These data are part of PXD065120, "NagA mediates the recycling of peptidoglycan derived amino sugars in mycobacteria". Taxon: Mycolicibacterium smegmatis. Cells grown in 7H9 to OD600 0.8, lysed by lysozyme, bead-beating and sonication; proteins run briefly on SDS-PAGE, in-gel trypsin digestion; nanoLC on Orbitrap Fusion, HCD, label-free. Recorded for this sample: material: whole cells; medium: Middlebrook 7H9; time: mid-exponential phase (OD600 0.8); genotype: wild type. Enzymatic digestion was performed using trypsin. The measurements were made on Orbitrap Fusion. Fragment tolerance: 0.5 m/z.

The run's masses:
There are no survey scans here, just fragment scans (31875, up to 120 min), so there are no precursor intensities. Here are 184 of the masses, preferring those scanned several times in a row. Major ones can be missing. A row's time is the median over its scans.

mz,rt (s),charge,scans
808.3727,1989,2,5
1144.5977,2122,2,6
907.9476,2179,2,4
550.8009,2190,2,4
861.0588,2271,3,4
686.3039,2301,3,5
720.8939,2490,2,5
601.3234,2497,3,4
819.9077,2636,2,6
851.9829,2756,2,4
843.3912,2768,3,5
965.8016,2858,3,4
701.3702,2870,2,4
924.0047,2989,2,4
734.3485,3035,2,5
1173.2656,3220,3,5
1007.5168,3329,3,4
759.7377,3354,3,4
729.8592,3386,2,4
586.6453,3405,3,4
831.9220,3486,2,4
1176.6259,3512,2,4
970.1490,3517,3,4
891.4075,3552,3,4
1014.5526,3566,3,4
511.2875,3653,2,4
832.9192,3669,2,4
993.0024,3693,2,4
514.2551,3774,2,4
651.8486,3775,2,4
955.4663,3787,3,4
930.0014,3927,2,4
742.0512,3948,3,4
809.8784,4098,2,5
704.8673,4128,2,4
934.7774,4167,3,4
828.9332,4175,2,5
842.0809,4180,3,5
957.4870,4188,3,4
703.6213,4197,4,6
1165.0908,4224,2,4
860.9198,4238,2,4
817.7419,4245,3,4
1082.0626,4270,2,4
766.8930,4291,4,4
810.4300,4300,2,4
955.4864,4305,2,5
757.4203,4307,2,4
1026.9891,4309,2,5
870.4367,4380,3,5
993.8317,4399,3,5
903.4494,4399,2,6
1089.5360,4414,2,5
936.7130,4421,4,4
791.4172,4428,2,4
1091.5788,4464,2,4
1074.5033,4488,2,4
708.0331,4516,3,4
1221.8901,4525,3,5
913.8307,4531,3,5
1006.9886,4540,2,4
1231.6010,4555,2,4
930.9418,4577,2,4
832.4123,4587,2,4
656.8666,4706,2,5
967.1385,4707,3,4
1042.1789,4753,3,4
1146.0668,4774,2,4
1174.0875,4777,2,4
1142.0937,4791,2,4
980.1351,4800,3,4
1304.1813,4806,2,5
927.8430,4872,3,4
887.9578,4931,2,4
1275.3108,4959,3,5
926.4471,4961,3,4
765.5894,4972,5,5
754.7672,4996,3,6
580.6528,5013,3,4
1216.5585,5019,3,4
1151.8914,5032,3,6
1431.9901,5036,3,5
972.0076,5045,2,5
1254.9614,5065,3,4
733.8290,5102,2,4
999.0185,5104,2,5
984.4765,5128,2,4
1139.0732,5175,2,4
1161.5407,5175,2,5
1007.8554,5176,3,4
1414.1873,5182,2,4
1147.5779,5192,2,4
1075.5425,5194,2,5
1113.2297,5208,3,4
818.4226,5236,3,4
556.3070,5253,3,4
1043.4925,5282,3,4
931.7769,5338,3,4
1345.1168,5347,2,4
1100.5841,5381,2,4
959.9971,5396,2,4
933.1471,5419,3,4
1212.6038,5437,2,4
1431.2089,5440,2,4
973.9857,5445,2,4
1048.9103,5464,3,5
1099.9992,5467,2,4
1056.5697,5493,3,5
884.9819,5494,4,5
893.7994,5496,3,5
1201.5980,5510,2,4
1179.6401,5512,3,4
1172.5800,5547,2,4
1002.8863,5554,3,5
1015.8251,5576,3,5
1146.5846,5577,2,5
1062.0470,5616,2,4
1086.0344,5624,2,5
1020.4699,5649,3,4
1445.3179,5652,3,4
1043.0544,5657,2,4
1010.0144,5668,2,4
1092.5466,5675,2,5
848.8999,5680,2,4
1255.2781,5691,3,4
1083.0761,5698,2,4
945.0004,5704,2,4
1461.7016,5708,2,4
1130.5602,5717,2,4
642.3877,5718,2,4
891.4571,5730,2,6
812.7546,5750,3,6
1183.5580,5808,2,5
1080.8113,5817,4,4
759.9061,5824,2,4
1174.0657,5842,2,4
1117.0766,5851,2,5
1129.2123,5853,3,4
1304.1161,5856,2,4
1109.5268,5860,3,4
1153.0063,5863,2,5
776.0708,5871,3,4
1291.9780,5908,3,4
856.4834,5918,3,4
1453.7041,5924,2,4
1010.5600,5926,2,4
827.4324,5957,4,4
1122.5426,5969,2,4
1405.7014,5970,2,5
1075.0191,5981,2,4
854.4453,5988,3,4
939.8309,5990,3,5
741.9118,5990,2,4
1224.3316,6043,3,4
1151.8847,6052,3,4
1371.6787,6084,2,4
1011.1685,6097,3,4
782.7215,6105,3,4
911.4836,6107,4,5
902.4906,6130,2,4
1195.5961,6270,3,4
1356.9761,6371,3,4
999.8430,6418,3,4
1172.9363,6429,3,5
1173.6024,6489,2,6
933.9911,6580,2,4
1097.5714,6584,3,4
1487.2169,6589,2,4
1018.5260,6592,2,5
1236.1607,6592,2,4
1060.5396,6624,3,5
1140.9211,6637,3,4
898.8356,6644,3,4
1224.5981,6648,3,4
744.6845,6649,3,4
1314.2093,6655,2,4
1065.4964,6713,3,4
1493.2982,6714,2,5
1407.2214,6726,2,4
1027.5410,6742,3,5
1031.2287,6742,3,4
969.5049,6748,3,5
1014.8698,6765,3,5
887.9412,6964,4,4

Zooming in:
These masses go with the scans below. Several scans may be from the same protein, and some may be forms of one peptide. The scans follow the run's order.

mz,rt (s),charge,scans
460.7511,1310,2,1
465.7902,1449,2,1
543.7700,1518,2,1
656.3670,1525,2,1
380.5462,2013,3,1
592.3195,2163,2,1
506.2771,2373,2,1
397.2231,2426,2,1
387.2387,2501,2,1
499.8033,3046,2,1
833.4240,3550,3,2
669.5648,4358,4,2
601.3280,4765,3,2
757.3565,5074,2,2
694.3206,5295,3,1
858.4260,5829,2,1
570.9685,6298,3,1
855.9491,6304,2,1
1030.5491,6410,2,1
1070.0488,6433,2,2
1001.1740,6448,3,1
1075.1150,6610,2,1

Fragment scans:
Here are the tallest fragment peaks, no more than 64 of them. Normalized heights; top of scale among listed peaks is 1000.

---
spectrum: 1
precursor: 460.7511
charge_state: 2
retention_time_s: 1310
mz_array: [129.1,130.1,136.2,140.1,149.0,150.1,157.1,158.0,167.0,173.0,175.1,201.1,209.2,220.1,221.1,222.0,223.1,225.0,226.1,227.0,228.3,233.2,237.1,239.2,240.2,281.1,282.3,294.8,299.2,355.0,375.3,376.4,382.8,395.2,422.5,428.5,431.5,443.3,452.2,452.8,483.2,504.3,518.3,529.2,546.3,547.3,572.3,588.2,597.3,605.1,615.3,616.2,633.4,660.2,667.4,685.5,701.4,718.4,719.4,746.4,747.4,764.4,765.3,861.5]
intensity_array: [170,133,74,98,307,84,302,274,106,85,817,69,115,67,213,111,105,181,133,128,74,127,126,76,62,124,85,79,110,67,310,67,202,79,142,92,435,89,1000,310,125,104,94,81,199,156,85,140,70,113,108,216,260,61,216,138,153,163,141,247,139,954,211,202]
Marked peaks: [(452.2, "prec-H2O²⁺"), (764.4, "y6"), (175.1, "y1"), (375.3, "y3"), (157.1, "y1-H2O"), (633.4, "b5"), (746.4, "b6"), (667.4, "y5"), (616.2, "b5-NH3"), (765.3, "y6 isotope"), (382.8, "y6²⁺"), (546.3, "b4"), (129.1, "a1"), (718.4, "a6"), (237.1, "b2-NH3"), (615.3, "b5-H2O"), (504.3, "y4"), (136.2, "imm Y"), (376.4, "y3 isotope")]
Putative peptide: RPYESLR, secure, 99%

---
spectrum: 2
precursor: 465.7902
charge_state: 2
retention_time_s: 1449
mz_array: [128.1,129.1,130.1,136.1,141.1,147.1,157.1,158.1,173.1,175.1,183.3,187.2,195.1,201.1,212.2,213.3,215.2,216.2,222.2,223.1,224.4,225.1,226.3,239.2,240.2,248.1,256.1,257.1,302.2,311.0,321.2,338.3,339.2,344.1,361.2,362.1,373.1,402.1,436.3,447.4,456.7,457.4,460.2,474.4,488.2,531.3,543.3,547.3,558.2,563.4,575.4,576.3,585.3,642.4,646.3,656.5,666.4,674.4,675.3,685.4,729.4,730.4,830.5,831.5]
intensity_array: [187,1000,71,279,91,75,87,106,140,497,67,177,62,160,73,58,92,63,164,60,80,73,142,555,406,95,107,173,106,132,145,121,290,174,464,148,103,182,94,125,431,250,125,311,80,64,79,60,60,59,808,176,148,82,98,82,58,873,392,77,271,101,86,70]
Marked peaks: [(674.4, "y6"), (575.4, "y5"), (239.2, "b2-H2O"), (175.1, "y1"), (361.2, "y3"), (456.7, "prec-H2O²⁺"), (675.3, "y6 isotope"), (474.4, "y4"), (339.2, "b3-NH3"), (576.3, "y5 isotope"), (257.1, "b2"), (362.1, "y3 isotope"), (338.3, "b3-H2O"), (158.1, "y1-NH3"), (157.1, "y1-H2O"), (656.5, "y6-H2O")]
Putative peptide: QKVTLSVR, secure, 99%

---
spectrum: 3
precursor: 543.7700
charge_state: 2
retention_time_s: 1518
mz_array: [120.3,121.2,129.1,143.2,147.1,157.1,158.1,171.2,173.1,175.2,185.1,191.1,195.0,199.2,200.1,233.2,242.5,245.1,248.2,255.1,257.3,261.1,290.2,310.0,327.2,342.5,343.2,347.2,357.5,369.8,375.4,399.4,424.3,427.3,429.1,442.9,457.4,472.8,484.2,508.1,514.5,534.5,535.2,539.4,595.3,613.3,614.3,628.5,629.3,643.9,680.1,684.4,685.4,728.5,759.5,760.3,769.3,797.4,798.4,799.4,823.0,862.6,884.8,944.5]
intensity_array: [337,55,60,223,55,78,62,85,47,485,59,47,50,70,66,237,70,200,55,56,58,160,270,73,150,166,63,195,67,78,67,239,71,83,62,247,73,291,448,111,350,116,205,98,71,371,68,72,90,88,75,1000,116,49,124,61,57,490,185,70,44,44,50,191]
Marked peaks: [(684.4, "y6"), (797.4, "y7"), (175.2, "y1"), (484.2, "y4"), (613.3, "y5"), (120.3, "imm F"), (472.8, "y8²⁺"), (290.2, "y2 or b3"), (399.4, "y7²⁺ or b8²⁺"), (143.2, "b2"), (347.2, "y3"), (944.5, "y8"), (798.4, "y7 isotope"), (685.4, "y6 isotope"), (157.1, "y1-H2O"), (595.3, "y5-H2O"), (614.3, "y5 isotope"), (375.4, "a4")]
Putative peptide: AAFLAEHGDR, secure, 99%

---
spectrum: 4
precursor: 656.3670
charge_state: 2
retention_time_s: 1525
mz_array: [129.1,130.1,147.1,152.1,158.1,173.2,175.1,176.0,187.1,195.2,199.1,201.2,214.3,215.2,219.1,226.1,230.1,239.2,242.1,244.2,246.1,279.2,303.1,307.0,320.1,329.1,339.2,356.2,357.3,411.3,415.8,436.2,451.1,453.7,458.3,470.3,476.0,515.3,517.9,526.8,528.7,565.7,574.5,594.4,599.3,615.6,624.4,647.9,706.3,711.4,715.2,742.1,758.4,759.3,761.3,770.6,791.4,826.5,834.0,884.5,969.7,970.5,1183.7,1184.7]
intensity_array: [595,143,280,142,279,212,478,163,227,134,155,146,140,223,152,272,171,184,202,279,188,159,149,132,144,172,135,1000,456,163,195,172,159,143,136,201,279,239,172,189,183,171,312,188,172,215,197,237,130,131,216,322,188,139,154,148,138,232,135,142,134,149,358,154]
Marked peaks: [(129.1, "y1-H2O"), (1183.7, "y10"), (574.5, "b10-H2O²⁺"), (147.1, "y1"), (244.2, "b2"), (226.1, "b2-H2O"), (826.5, "y7"), (242.1, "y2-H2O"), (594.4, "y5-NH3"), (1184.7, "y10 isotope"), (458.3, "a4"), (339.2, "b3-H2O")]
Putative peptide: KDIETNLHTLK, probable, 90%

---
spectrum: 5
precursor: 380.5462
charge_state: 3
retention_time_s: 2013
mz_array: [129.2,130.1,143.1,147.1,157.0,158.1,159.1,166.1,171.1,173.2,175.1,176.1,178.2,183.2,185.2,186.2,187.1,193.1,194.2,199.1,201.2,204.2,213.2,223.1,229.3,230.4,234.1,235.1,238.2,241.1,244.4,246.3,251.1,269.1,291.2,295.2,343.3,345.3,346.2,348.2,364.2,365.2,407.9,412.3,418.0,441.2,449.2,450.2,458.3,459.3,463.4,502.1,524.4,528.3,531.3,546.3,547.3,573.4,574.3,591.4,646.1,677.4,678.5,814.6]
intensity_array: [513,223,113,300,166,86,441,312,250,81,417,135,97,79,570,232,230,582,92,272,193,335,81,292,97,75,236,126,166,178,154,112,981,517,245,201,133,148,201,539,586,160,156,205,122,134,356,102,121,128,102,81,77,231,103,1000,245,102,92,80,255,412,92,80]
Marked peaks: [(546.3, "y6"), (185.2, "a2"), (348.2, "y4"), (129.2, "y1-H2O"), (677.4, "y7"), (449.2, "y5"), (204.2, "y2"), (147.1, "y1"), (291.2, "y3"), (547.3, "y6 isotope"), (346.2, "b6²⁺"), (407.9, "y8²⁺"), (450.2, "y5 isotope"), (463.4, "b4"), (678.5, "y7 isotope"), (213.2, "b2")]
Putative peptide: VLLHMPTGSGK, secure, 99%

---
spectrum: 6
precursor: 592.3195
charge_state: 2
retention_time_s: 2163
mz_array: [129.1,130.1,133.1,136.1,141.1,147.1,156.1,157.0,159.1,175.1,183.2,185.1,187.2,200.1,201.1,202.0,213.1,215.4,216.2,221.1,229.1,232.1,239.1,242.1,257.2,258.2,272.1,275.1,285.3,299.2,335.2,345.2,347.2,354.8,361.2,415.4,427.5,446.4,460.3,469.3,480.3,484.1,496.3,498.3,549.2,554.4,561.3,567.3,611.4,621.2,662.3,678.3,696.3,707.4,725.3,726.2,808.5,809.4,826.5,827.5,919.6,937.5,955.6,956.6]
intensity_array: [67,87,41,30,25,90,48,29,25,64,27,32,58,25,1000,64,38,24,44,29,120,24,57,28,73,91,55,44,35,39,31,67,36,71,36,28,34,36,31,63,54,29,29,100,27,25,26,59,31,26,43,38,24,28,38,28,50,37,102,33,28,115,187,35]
Marked peaks: [(201.1, "a2"), (955.6, "y8"), (229.1, "b2"), (937.5, "y8-H2O"), (826.5, "y7"), (498.3, "y4"), (147.1, "y1"), (130.1, "y1-NH3"), (129.1, "y1-H2O"), (480.3, "y4-H2O"), (808.5, "y7-H2O"), (361.2, "y3"), (956.6, "y8 isotope"), (827.5, "y7 isotope"), (611.4, "y5"), (707.4, "y6-H2O")]
Putative peptide: DIETNLHTLK, secure, 99%

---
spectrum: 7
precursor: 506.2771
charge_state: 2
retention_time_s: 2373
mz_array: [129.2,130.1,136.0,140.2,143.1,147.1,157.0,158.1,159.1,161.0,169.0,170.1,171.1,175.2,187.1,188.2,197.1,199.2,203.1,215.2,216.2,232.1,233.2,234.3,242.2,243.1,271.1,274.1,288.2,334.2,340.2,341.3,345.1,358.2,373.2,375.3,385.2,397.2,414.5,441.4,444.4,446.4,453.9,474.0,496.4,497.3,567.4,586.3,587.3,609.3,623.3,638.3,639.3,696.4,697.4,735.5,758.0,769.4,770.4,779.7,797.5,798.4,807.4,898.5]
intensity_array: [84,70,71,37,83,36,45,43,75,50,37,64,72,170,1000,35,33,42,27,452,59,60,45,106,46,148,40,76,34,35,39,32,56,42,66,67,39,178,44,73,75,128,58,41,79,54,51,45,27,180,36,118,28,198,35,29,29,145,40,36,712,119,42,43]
Marked peaks: [(187.1, "a2"), (797.5, "y7"), (215.2, "b2"), (696.4, "y6"), (609.3, "y5"), (175.2, "y1"), (446.4, "y4"), (798.4, "y7 isotope"), (136.0, "imm Y"), (375.3, "y3"), (358.2, "y3-NH3"), (385.2, "b4-H2O"), (697.4, "y6 isotope"), (197.1, "b2-H2O")]
Putative peptide: TLTSYASLR, secure, 99%

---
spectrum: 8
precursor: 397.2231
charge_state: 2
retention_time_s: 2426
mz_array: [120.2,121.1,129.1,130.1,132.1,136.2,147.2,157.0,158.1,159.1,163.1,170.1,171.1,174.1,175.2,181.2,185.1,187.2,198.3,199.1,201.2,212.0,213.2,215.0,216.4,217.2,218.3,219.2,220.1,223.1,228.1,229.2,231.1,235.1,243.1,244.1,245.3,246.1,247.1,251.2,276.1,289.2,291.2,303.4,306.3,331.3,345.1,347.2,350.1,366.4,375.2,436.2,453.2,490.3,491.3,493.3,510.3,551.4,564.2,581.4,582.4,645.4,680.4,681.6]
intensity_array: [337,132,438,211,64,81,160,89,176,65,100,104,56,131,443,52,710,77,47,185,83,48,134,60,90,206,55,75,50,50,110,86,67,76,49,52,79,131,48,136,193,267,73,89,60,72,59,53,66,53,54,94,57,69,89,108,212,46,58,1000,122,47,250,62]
Marked peaks: [(581.4, "y5"), (185.1, "a2"), (175.2, "y1"), (120.2, "imm F"), (289.2, "y2-NH3"), (680.4, "y6"), (510.3, "y4"), (158.1, "y1-NH3"), (213.2, "b2"), (582.4, "y5 isotope"), (493.3, "y4-NH3"), (436.2, "y3-NH3"), (291.2, "y5²⁺"), (306.3, "y2"), (453.2, "y3")]
Putative peptide: IVAGFMR, secure, 99%

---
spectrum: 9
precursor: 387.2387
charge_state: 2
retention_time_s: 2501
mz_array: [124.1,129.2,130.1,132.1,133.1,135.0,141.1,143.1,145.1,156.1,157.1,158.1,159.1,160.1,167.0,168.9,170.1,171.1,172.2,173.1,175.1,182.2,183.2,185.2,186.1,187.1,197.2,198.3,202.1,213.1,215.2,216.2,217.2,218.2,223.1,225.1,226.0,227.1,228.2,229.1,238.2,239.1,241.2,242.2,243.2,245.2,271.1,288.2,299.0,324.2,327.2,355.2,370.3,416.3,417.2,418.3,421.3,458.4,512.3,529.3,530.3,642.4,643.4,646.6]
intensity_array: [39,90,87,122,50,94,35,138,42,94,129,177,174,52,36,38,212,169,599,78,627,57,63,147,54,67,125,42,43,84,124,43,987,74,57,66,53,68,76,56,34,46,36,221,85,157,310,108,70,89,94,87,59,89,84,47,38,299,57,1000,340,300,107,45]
Marked peaks: [(529.3, "y5"), (217.2, "a2"), (175.1, "y1"), (530.3, "y5 isotope"), (271.1, "y2-NH3"), (642.4, "y6"), (458.4, "y4"), (158.1, "y1-NH3"), (245.2, "b2"), (157.1, "y1-H2O"), (288.2, "y2"), (643.4, "y6 isotope"), (227.1, "b2-H2O"), (370.3, "y3-NH3")]
Putative peptide: MLAAVLR, secure, 99%

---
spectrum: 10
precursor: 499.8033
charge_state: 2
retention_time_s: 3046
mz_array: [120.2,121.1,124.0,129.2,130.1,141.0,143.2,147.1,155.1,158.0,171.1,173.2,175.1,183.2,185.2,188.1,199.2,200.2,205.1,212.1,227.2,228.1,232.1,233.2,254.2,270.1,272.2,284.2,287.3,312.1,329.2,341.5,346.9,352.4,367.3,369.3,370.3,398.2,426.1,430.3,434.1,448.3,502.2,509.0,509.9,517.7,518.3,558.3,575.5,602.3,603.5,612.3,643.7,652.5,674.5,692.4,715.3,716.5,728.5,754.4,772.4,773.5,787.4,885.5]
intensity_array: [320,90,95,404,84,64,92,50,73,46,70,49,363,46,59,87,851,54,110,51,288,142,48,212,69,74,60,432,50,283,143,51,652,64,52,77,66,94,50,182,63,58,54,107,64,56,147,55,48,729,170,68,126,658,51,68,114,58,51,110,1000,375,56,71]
Marked peaks: [(772.4, "y8"), (199.2, "a2"), (602.3, "y6"), (652.5, "b7-H2O"), (284.2, "b3"), (773.5, "y8 isotope"), (175.1, "y1"), (227.2, "b2"), (312.1, "y3-NH3"), (430.3, "y4"), (329.2, "y3"), (715.3, "y7"), (754.4, "y8-H2O"), (369.3, "a4"), (885.5, "y9"), (716.5, "y7 isotope"), (232.1, "y2")]
Putative peptide: LLGLTATPGR, secure, 99%

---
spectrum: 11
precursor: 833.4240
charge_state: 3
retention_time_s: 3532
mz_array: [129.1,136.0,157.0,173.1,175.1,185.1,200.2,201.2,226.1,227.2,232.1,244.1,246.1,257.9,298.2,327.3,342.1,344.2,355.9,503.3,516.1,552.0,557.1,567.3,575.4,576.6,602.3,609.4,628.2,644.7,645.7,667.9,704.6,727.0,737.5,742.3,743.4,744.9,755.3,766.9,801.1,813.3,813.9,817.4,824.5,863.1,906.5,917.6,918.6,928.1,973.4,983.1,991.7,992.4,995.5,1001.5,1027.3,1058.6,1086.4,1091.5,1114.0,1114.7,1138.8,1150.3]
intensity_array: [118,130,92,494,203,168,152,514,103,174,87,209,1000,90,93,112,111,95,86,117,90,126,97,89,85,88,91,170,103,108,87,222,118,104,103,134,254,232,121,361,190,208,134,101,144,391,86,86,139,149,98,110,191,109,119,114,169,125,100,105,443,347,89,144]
Marked peaks: [(246.1, "y2"), (201.2, "b2"), (173.1, "a2"), (1114.0, "y19²⁺"), (863.1, "y15²⁺"), (766.9, "y20³⁺"), (743.4, "y19³⁺"), (744.9, "y13²⁺"), (667.9, "y17³⁺"), (244.1, "a3"), (813.3, "y14²⁺"), (175.1, "y1"), (136.0, "imm Y"), (644.7, "y11²⁺"), (344.2, "y3-NH3"), (157.0, "y1-H2O")]
Putative peptide: TVAPEFEVHSLHGYFLRPGDAR, secure, 99%

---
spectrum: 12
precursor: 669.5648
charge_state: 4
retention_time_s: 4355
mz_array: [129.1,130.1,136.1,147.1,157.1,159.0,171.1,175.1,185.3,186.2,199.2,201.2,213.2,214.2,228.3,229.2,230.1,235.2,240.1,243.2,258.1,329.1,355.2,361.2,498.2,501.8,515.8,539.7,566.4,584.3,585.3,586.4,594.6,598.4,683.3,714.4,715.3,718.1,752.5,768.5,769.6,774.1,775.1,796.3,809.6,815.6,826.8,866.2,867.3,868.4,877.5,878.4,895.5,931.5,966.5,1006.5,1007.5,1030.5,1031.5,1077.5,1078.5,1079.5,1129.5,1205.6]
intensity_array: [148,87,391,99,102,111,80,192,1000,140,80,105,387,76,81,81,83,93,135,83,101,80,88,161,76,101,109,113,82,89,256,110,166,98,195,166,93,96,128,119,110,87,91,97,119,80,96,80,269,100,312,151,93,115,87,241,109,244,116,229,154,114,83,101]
Marked peaks: [(185.3, "a2"), (136.1, "imm Y"), (213.2, "b2"), (877.5, "y6"), (585.3, "y4"), (1006.5, "y7"), (1077.5, "y8"), (683.3, "y16³⁺"), (175.1, "y1"), (714.4, "y5"), (361.2, "y2"), (1078.5, "y8 isotope"), (878.4, "y6 isotope"), (159.0, "imm W"), (586.4, "y4 isotope"), (1007.5, "y7 isotope"), (157.1, "y1-H2O"), (1205.6, "y9"), (715.3, "y5 isotope"), (895.5, "b8"), (498.2, "y3")]
Putative peptide: LVVSDDHEIAYVEQAEYESHWR, secure, 99%

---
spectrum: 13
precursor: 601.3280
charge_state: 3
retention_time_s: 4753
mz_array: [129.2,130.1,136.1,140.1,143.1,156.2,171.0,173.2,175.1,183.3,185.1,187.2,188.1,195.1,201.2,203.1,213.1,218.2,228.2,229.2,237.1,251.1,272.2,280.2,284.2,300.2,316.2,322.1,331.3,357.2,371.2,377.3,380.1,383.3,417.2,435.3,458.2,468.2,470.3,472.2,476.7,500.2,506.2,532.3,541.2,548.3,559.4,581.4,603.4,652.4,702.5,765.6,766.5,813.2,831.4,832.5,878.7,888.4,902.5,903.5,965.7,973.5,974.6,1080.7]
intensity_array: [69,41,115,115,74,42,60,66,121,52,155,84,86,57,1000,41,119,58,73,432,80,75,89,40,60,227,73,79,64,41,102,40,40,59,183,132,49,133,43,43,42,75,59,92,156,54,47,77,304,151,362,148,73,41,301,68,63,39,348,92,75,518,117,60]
Marked peaks: [(201.2, "y2-NH3"), (541.2, "y10²⁺ or b5-H2O"), (652.4, "y6"), (765.6, "y7"), (468.2, "y4"), (213.1, "b2-H2O"), (136.1, "imm Y"), (532.3, "y10-H2O²⁺ or y10-NH3²⁺"), (581.4, "y5"), (965.7, "y9"), (316.2, "a3"), (766.5, "y7 isotope"), (129.2, "y1-H2O"), (331.3, "y3"), (878.7, "y8"), (1080.7, "y10"), (383.3, "y7²⁺"), (218.2, "y2"), (458.2, "b4"), (559.4, "b5"), (203.1, "a2")]
Putative peptide: ETLNTYDSILALHLAK, secure, 99%

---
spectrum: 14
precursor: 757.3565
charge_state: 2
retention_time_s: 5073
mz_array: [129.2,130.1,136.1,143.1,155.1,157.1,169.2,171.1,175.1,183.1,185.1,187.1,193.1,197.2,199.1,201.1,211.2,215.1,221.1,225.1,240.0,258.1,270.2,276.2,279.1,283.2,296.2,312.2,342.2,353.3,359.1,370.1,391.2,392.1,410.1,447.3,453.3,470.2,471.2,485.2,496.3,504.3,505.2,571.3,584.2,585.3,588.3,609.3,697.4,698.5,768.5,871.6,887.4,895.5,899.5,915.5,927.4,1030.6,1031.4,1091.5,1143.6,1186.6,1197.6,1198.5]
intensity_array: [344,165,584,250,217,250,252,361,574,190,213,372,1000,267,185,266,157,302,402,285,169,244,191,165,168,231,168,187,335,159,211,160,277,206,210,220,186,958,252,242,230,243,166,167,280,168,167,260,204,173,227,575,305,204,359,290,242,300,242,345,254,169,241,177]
Marked peaks: [(193.1, "a2"), (136.1, "imm Y"), (221.1, "b2"), (1091.5, "y9"), (129.2, "y1-H2O"), (391.2, "y3"), (258.1, "y2-H2O"), (504.3, "y4"), (895.5, "y7"), (276.2, "y2")]
Putative peptide: GYDSPVDYLIDEK, secure, 99%

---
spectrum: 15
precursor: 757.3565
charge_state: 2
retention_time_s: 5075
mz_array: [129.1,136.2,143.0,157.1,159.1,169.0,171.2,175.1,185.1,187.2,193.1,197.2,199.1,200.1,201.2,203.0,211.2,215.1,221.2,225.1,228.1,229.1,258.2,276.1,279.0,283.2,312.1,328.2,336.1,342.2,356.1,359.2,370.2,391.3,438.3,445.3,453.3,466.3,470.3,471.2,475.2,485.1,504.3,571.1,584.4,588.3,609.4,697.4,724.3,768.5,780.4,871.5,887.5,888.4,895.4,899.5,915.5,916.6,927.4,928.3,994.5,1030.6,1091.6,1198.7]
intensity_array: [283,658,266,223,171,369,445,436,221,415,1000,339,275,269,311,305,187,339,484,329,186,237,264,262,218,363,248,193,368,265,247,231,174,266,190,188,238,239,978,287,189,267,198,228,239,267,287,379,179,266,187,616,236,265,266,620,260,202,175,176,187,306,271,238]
Same precursor as scan 14 and at about the same time. The peaks in common include scan 14's b2, y2, y3, y4, y7 and y9.
Marked peaks: [(193.1, "a2"), (136.2, "imm Y"), (221.2, "b2"), (336.1, "b3"), (203.0, "b2-H2O"), (129.1, "y1-H2O"), (1091.6, "y9"), (391.3, "y3"), (895.4, "y7"), (258.2, "y2-H2O"), (276.1, "y2"), (504.3, "y4"), (780.4, "y6"), (994.5, "y8")]
Putative peptide: GYDSPVDYLIDEK, secure, 99%

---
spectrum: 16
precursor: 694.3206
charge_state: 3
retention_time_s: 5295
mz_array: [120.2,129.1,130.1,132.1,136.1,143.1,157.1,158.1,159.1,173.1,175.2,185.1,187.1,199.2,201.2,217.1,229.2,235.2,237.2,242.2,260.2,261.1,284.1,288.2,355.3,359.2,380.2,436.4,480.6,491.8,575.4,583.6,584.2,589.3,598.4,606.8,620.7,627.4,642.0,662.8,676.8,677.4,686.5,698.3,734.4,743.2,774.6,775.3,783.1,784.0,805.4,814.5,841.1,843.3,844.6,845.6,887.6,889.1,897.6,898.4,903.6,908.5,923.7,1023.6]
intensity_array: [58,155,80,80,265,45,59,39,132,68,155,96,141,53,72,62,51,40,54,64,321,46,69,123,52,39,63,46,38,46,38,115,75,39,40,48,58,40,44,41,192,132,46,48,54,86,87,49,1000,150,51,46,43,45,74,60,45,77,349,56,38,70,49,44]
Marked peaks: [(783.1, "y13²⁺"), (897.6, "y15²⁺"), (260.2, "a2"), (676.8, "y11²⁺"), (175.2, "y1"), (159.1, "imm W"), (288.2, "b2"), (583.6, "y9²⁺ or y4"), (120.2, "imm F"), (734.4, "y12²⁺"), (436.4, "y3")]
Putative peptide: TWNDPDADRELANFFNR, probable, 90%

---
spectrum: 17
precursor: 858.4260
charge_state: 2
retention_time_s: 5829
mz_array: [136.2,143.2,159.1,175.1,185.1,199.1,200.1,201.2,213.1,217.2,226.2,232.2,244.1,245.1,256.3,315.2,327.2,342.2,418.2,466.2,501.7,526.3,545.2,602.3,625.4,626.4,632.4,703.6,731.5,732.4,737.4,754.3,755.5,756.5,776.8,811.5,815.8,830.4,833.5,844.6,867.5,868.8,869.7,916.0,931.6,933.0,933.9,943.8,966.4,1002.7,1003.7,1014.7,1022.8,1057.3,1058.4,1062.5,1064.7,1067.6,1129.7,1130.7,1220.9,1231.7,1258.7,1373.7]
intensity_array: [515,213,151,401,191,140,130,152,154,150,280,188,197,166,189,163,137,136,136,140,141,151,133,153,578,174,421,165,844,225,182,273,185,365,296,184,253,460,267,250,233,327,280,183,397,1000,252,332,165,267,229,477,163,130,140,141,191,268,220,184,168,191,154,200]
Marked peaks: [(731.5, "y7"), (1014.7, "y10"), (830.4, "y8"), (175.1, "y1"), (943.8, "y9"), (226.2, "b3-H2O"), (732.4, "y7 isotope"), (1129.7, "y11"), (1373.7, "y13"), (244.1, "b3"), (232.2, "y2"), (1130.7, "y11 isotope"), (315.2, "a4"), (1258.7, "y12"), (602.3, "y6"), (418.2, "y4")]
Putative peptide: GSVVDEDALVEALADGR, secure, 99%

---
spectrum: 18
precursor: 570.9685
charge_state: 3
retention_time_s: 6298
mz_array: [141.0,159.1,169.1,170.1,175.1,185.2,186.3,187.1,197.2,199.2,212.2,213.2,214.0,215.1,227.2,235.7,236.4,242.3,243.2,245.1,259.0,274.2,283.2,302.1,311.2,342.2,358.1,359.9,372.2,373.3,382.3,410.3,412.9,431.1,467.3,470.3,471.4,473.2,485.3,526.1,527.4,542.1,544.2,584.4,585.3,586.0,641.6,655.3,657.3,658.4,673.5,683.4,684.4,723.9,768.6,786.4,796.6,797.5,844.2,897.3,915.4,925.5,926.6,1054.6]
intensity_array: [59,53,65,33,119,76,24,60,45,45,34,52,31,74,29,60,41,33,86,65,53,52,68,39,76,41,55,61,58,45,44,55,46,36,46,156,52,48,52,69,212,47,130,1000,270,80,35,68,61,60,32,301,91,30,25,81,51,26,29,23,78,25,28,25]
Marked peaks: [(584.4, "y6"), (683.4, "y7"), (585.3, "y6 isotope"), (527.4, "y5"), (470.3, "y4"), (544.2, "b5"), (175.1, "y1"), (684.4, "y7 isotope"), (786.4, "b7"), (915.4, "b8"), (169.1, "b2-H2O"), (657.3, "b6"), (187.1, "b2"), (159.1, "a2"), (274.2, "y2"), (471.4, "y4 isotope"), (796.6, "y8"), (302.1, "b3"), (431.1, "b4"), (797.5, "y8 isotope"), (925.5, "y9"), (1054.6, "y10")]
Putative peptide: ADDELLEELVGGPVVR, secure, 99%

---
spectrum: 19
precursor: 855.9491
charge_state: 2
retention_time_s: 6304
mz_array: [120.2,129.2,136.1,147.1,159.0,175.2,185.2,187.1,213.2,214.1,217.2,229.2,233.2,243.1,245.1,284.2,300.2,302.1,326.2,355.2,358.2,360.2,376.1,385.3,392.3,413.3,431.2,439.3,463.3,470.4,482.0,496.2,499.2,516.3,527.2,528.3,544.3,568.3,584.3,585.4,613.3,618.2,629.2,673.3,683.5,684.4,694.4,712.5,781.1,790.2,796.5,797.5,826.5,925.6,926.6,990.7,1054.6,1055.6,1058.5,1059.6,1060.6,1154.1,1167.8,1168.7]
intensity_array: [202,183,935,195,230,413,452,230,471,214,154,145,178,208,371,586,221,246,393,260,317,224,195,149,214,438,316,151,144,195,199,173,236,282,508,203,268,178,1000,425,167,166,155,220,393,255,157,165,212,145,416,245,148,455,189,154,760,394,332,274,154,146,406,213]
Same neutral mass as scan 18, at another charge and at about the same time. The peaks in common include that scan's y1, y4, y5, y6, y7, y8, y9 and y10.
Marked peaks: [(584.3, "y6"), (1054.6, "y10"), (284.2, "b3-H2O"), (527.2, "y5"), (925.6, "y9"), (413.3, "b4-H2O"), (585.4, "y6 isotope"), (796.5, "y8"), (175.2, "y1"), (1167.8, "y11"), (1055.6, "y10 isotope"), (683.5, "y7"), (431.2, "b4"), (516.3, "a5"), (544.3, "b5"), (302.1, "b3"), (797.5, "y8 isotope"), (187.1, "b2"), (159.0, "a2"), (1168.7, "y11 isotope"), (528.3, "y5 isotope"), (470.4, "y4"), (926.6, "y9 isotope"), (463.3, "y9²⁺")]
Putative peptide: ADDELLEELVGGPVVR, secure, 99%

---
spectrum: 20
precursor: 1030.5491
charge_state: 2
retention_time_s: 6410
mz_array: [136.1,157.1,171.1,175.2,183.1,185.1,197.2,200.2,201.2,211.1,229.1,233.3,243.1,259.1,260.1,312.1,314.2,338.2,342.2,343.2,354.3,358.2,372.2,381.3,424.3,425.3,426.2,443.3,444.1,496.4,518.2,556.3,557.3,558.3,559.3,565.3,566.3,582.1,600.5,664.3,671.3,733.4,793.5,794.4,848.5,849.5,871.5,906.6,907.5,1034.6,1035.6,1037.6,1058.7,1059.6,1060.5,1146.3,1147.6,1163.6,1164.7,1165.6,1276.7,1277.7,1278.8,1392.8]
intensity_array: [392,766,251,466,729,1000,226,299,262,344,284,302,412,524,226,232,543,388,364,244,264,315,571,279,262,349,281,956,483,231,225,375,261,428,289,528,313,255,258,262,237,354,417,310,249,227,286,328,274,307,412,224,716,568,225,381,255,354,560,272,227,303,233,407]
Marked peaks: [(185.1, "b2"), (443.3, "b4"), (157.1, "a2 or y1-H2O"), (314.2, "b3"), (565.3, "y4"), (175.2, "y1"), (793.5, "y6"), (136.1, "imm Y"), (338.2, "y2"), (556.3, "b5"), (1163.6, "y9"), (906.6, "y7"), (1034.6, "y8"), (664.3, "y5"), (1276.7, "y10")]
Putative peptide: AIEEILDLEQLEVNIYR, secure, 99%

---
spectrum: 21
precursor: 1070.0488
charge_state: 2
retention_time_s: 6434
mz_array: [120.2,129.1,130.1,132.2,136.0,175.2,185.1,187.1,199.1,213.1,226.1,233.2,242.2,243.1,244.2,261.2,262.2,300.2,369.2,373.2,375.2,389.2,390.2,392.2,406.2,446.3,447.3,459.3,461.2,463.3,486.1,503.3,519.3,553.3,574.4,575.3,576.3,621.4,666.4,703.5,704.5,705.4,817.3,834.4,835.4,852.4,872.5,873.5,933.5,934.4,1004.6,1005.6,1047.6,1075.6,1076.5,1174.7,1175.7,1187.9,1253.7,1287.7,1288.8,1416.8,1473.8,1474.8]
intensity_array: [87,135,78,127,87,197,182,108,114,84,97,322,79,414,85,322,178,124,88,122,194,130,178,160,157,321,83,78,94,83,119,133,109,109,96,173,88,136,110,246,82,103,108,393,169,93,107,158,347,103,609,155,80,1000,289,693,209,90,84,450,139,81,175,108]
Marked peaks: [(1075.6, "y10"), (1174.7, "y11"), (1004.6, "y9"), (1287.7, "y12"), (243.1, "b2-H2O"), (834.4, "y7"), (933.5, "y8"), (261.2, "b2"), (233.2, "a2"), (446.3, "y4"), (1076.5, "y10 isotope"), (703.5, "y6"), (1175.7, "y11 isotope"), (175.2, "y1"), (375.2, "b3"), (1473.8, "y14"), (575.3, "y5"), (1005.6, "y9 isotope"), (1288.8, "y12 isotope"), (503.3, "b4"), (389.2, "y3"), (666.4, "b5"), (1474.8, "y14 isotope"), (934.4, "y8 isotope"), (705.4, "b6-H2O"), (852.4, "b7"), (576.3, "y5 isotope"), (136.0, "imm Y"), (120.2, "imm F"), (447.3, "y4 isotope"), (704.5, "y6 isotope"), (1416.8, "y13"), (1047.6, "b9-NH3")]
Putative peptide: IFNQYGELVAAVMQEGLTR, secure, 99%

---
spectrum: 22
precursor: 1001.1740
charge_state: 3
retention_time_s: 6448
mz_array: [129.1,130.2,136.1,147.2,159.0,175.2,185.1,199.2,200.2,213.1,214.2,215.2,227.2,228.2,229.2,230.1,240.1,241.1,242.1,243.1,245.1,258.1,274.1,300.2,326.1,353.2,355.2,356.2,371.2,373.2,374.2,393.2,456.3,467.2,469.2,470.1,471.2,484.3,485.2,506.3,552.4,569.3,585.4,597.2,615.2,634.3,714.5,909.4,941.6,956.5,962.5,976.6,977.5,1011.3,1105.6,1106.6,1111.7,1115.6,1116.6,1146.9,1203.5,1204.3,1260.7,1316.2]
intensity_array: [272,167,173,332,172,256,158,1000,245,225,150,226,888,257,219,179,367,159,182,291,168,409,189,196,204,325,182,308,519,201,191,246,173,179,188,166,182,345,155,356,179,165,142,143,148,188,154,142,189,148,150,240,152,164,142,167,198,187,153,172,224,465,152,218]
Marked peaks: [(199.2, "a2"), (227.2, "b2"), (506.3, "y4"), (484.3, "b4"), (147.2, "y1"), (356.2, "b3"), (129.1, "y1-H2O"), (393.2, "y3"), (976.6, "y8"), (634.3, "y5"), (467.2, "b4-NH3"), (456.3, "a4"), (136.1, "imm Y"), (1146.9, "y19²⁺"), (245.1, "y2-NH3"), (977.5, "y8 isotope"), (597.2, "b5"), (1105.6, "y9")]
Putative peptide: LLEQILADEETHIDYLETQLQLMDK, secure, 99%

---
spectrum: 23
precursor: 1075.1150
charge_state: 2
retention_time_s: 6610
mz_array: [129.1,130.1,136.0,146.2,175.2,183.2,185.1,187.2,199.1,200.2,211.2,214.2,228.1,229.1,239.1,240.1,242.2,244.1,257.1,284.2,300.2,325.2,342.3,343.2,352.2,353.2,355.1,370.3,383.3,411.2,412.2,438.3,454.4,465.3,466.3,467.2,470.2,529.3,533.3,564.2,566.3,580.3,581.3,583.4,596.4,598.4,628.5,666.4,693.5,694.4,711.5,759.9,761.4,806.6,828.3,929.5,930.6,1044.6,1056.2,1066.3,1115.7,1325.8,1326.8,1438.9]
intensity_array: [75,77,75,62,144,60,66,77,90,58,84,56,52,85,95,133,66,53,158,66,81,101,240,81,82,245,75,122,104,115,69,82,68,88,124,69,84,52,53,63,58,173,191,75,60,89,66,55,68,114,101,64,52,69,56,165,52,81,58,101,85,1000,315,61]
Marked peaks: [(1325.8, "y13"), (1326.8, "y13 isotope"), (353.2, "b3-NH3"), (342.3, "a3"), (581.3, "b5-NH3"), (580.3, "b5-H2O"), (929.5, "y9"), (257.1, "b2"), (175.2, "y1"), (240.1, "b2-NH3"), (466.3, "b4-NH3"), (370.3, "b3"), (694.4, "b6-NH3"), (383.3, "y3-H2O"), (711.5, "b6"), (1066.3, "prec-H2O²⁺"), (239.1, "b2-H2O"), (598.4, "b5"), (465.3, "b4-H2O"), (229.1, "a2"), (1115.7, "y11"), (352.2, "b3-H2O"), (1044.6, "y10"), (806.6, "b7-H2O"), (693.5, "b6-H2O"), (628.5, "y6"), (1438.9, "y14"), (529.3, "y5"), (930.6, "y9 isotope")]
Putative peptide: QQLLDLLPIADATEVAGLLR, secure, 99%

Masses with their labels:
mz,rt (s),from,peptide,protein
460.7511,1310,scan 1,RPYESLR,Type III restriction enzyme (I7F7X4)
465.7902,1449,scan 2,QKVTLSVR,Type III restriction enzyme (I7F7X4)
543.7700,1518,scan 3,AAFLAEHGDR,D-isomer specific 2-hydroxyacid dehydrogenase (A0R5A8)
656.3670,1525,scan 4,KDIETNLHTLK,Oxidoreductase YdbC (A0QV76)
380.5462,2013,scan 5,VLLHMPTGSGK,Type III restriction enzyme (I7F7X4)
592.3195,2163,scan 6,DIETNLHTLK,Oxidoreductase YdbC (A0QV76)
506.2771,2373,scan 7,TLTSYASLR,"Intracellular protease, PfpI family protein (A0QPV9)"
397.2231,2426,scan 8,IVAGFMR,Oxidoreductase (A0R717)
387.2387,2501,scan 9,MLAAVLR,Type III restriction enzyme (I7F7X4)
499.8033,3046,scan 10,LLGLTATPGR,Type III restriction enzyme (I7F7X4)
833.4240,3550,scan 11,TVAPEFEVHSLHGYFLRPGDAR,tesB
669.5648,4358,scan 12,LVVSDDHEIAYVEQAEYESHWR,DUF4194 domain-containing protein (A0QPE4)
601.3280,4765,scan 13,ETLNTYDSILALHLAK,DUF4194 domain-containing protein (A0QPE4)
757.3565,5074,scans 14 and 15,GYDSPVDYLIDEK,Type III restriction enzyme (I7F7X4)
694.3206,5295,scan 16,TWNDPDADRELANFFNR,Type III restriction enzyme (I7F7X4)
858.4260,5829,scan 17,GSVVDEDALVEALADGR,D-isomer specific 2-hydroxyacid dehydrogenase (A0R5A8)
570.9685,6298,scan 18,ADDELLEELVGGPVVR,Type III restriction enzyme (I7F7X4)
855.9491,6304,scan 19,ADDELLEELVGGPVVR,Type III restriction enzyme (I7F7X4)
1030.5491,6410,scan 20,AIEEILDLEQLEVNIYR,tesB
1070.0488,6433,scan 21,IFNQYGELVAAVMQEGLTR,tesB
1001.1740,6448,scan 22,LLEQILADEETHIDYLETQLQLMDK,bfr
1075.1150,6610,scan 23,QQLLDLLPIADATEVAGLLR,Type III restriction enzyme (I7F7X4)

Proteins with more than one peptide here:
- Scans 1, 2, 5, 9, 10, 14, 15, 16, 18, 19 and 23: 9 peptides of Type III restriction enzyme (MSMEI_1204, I7F7X4). These scans cover residues 42-57, 93-112, 117-123, 188-198, 325-372 and 449-455 of its 566 residues.
- Scans 3 and 17: 2 peptides of D-isomer specific 2-hydroxyacid dehydrogenase (MSMEG_6126, A0R5A8). These scans cover residues 47-56 and 245-261 of its 337 residues.
- Scans 4 and 6: 2 peptides of Oxidoreductase YdbC (MSMEG_2475, A0QV76). These scans cover residues 106-116 of its 284 residues.
- Scans 11, 20 and 21: 3 peptides of Acyl-CoA thioesterase 2 (tesB, A0QWG9). These scans cover residues 2-18, 48-69 and 253-271 of its 283 residues.
- Scans 12 and 13: 2 peptides of DUF4194 domain-containing protein (MSMEG_0369, A0QPE4). These scans cover residues 83-104 and 111-126 of its 240 residues.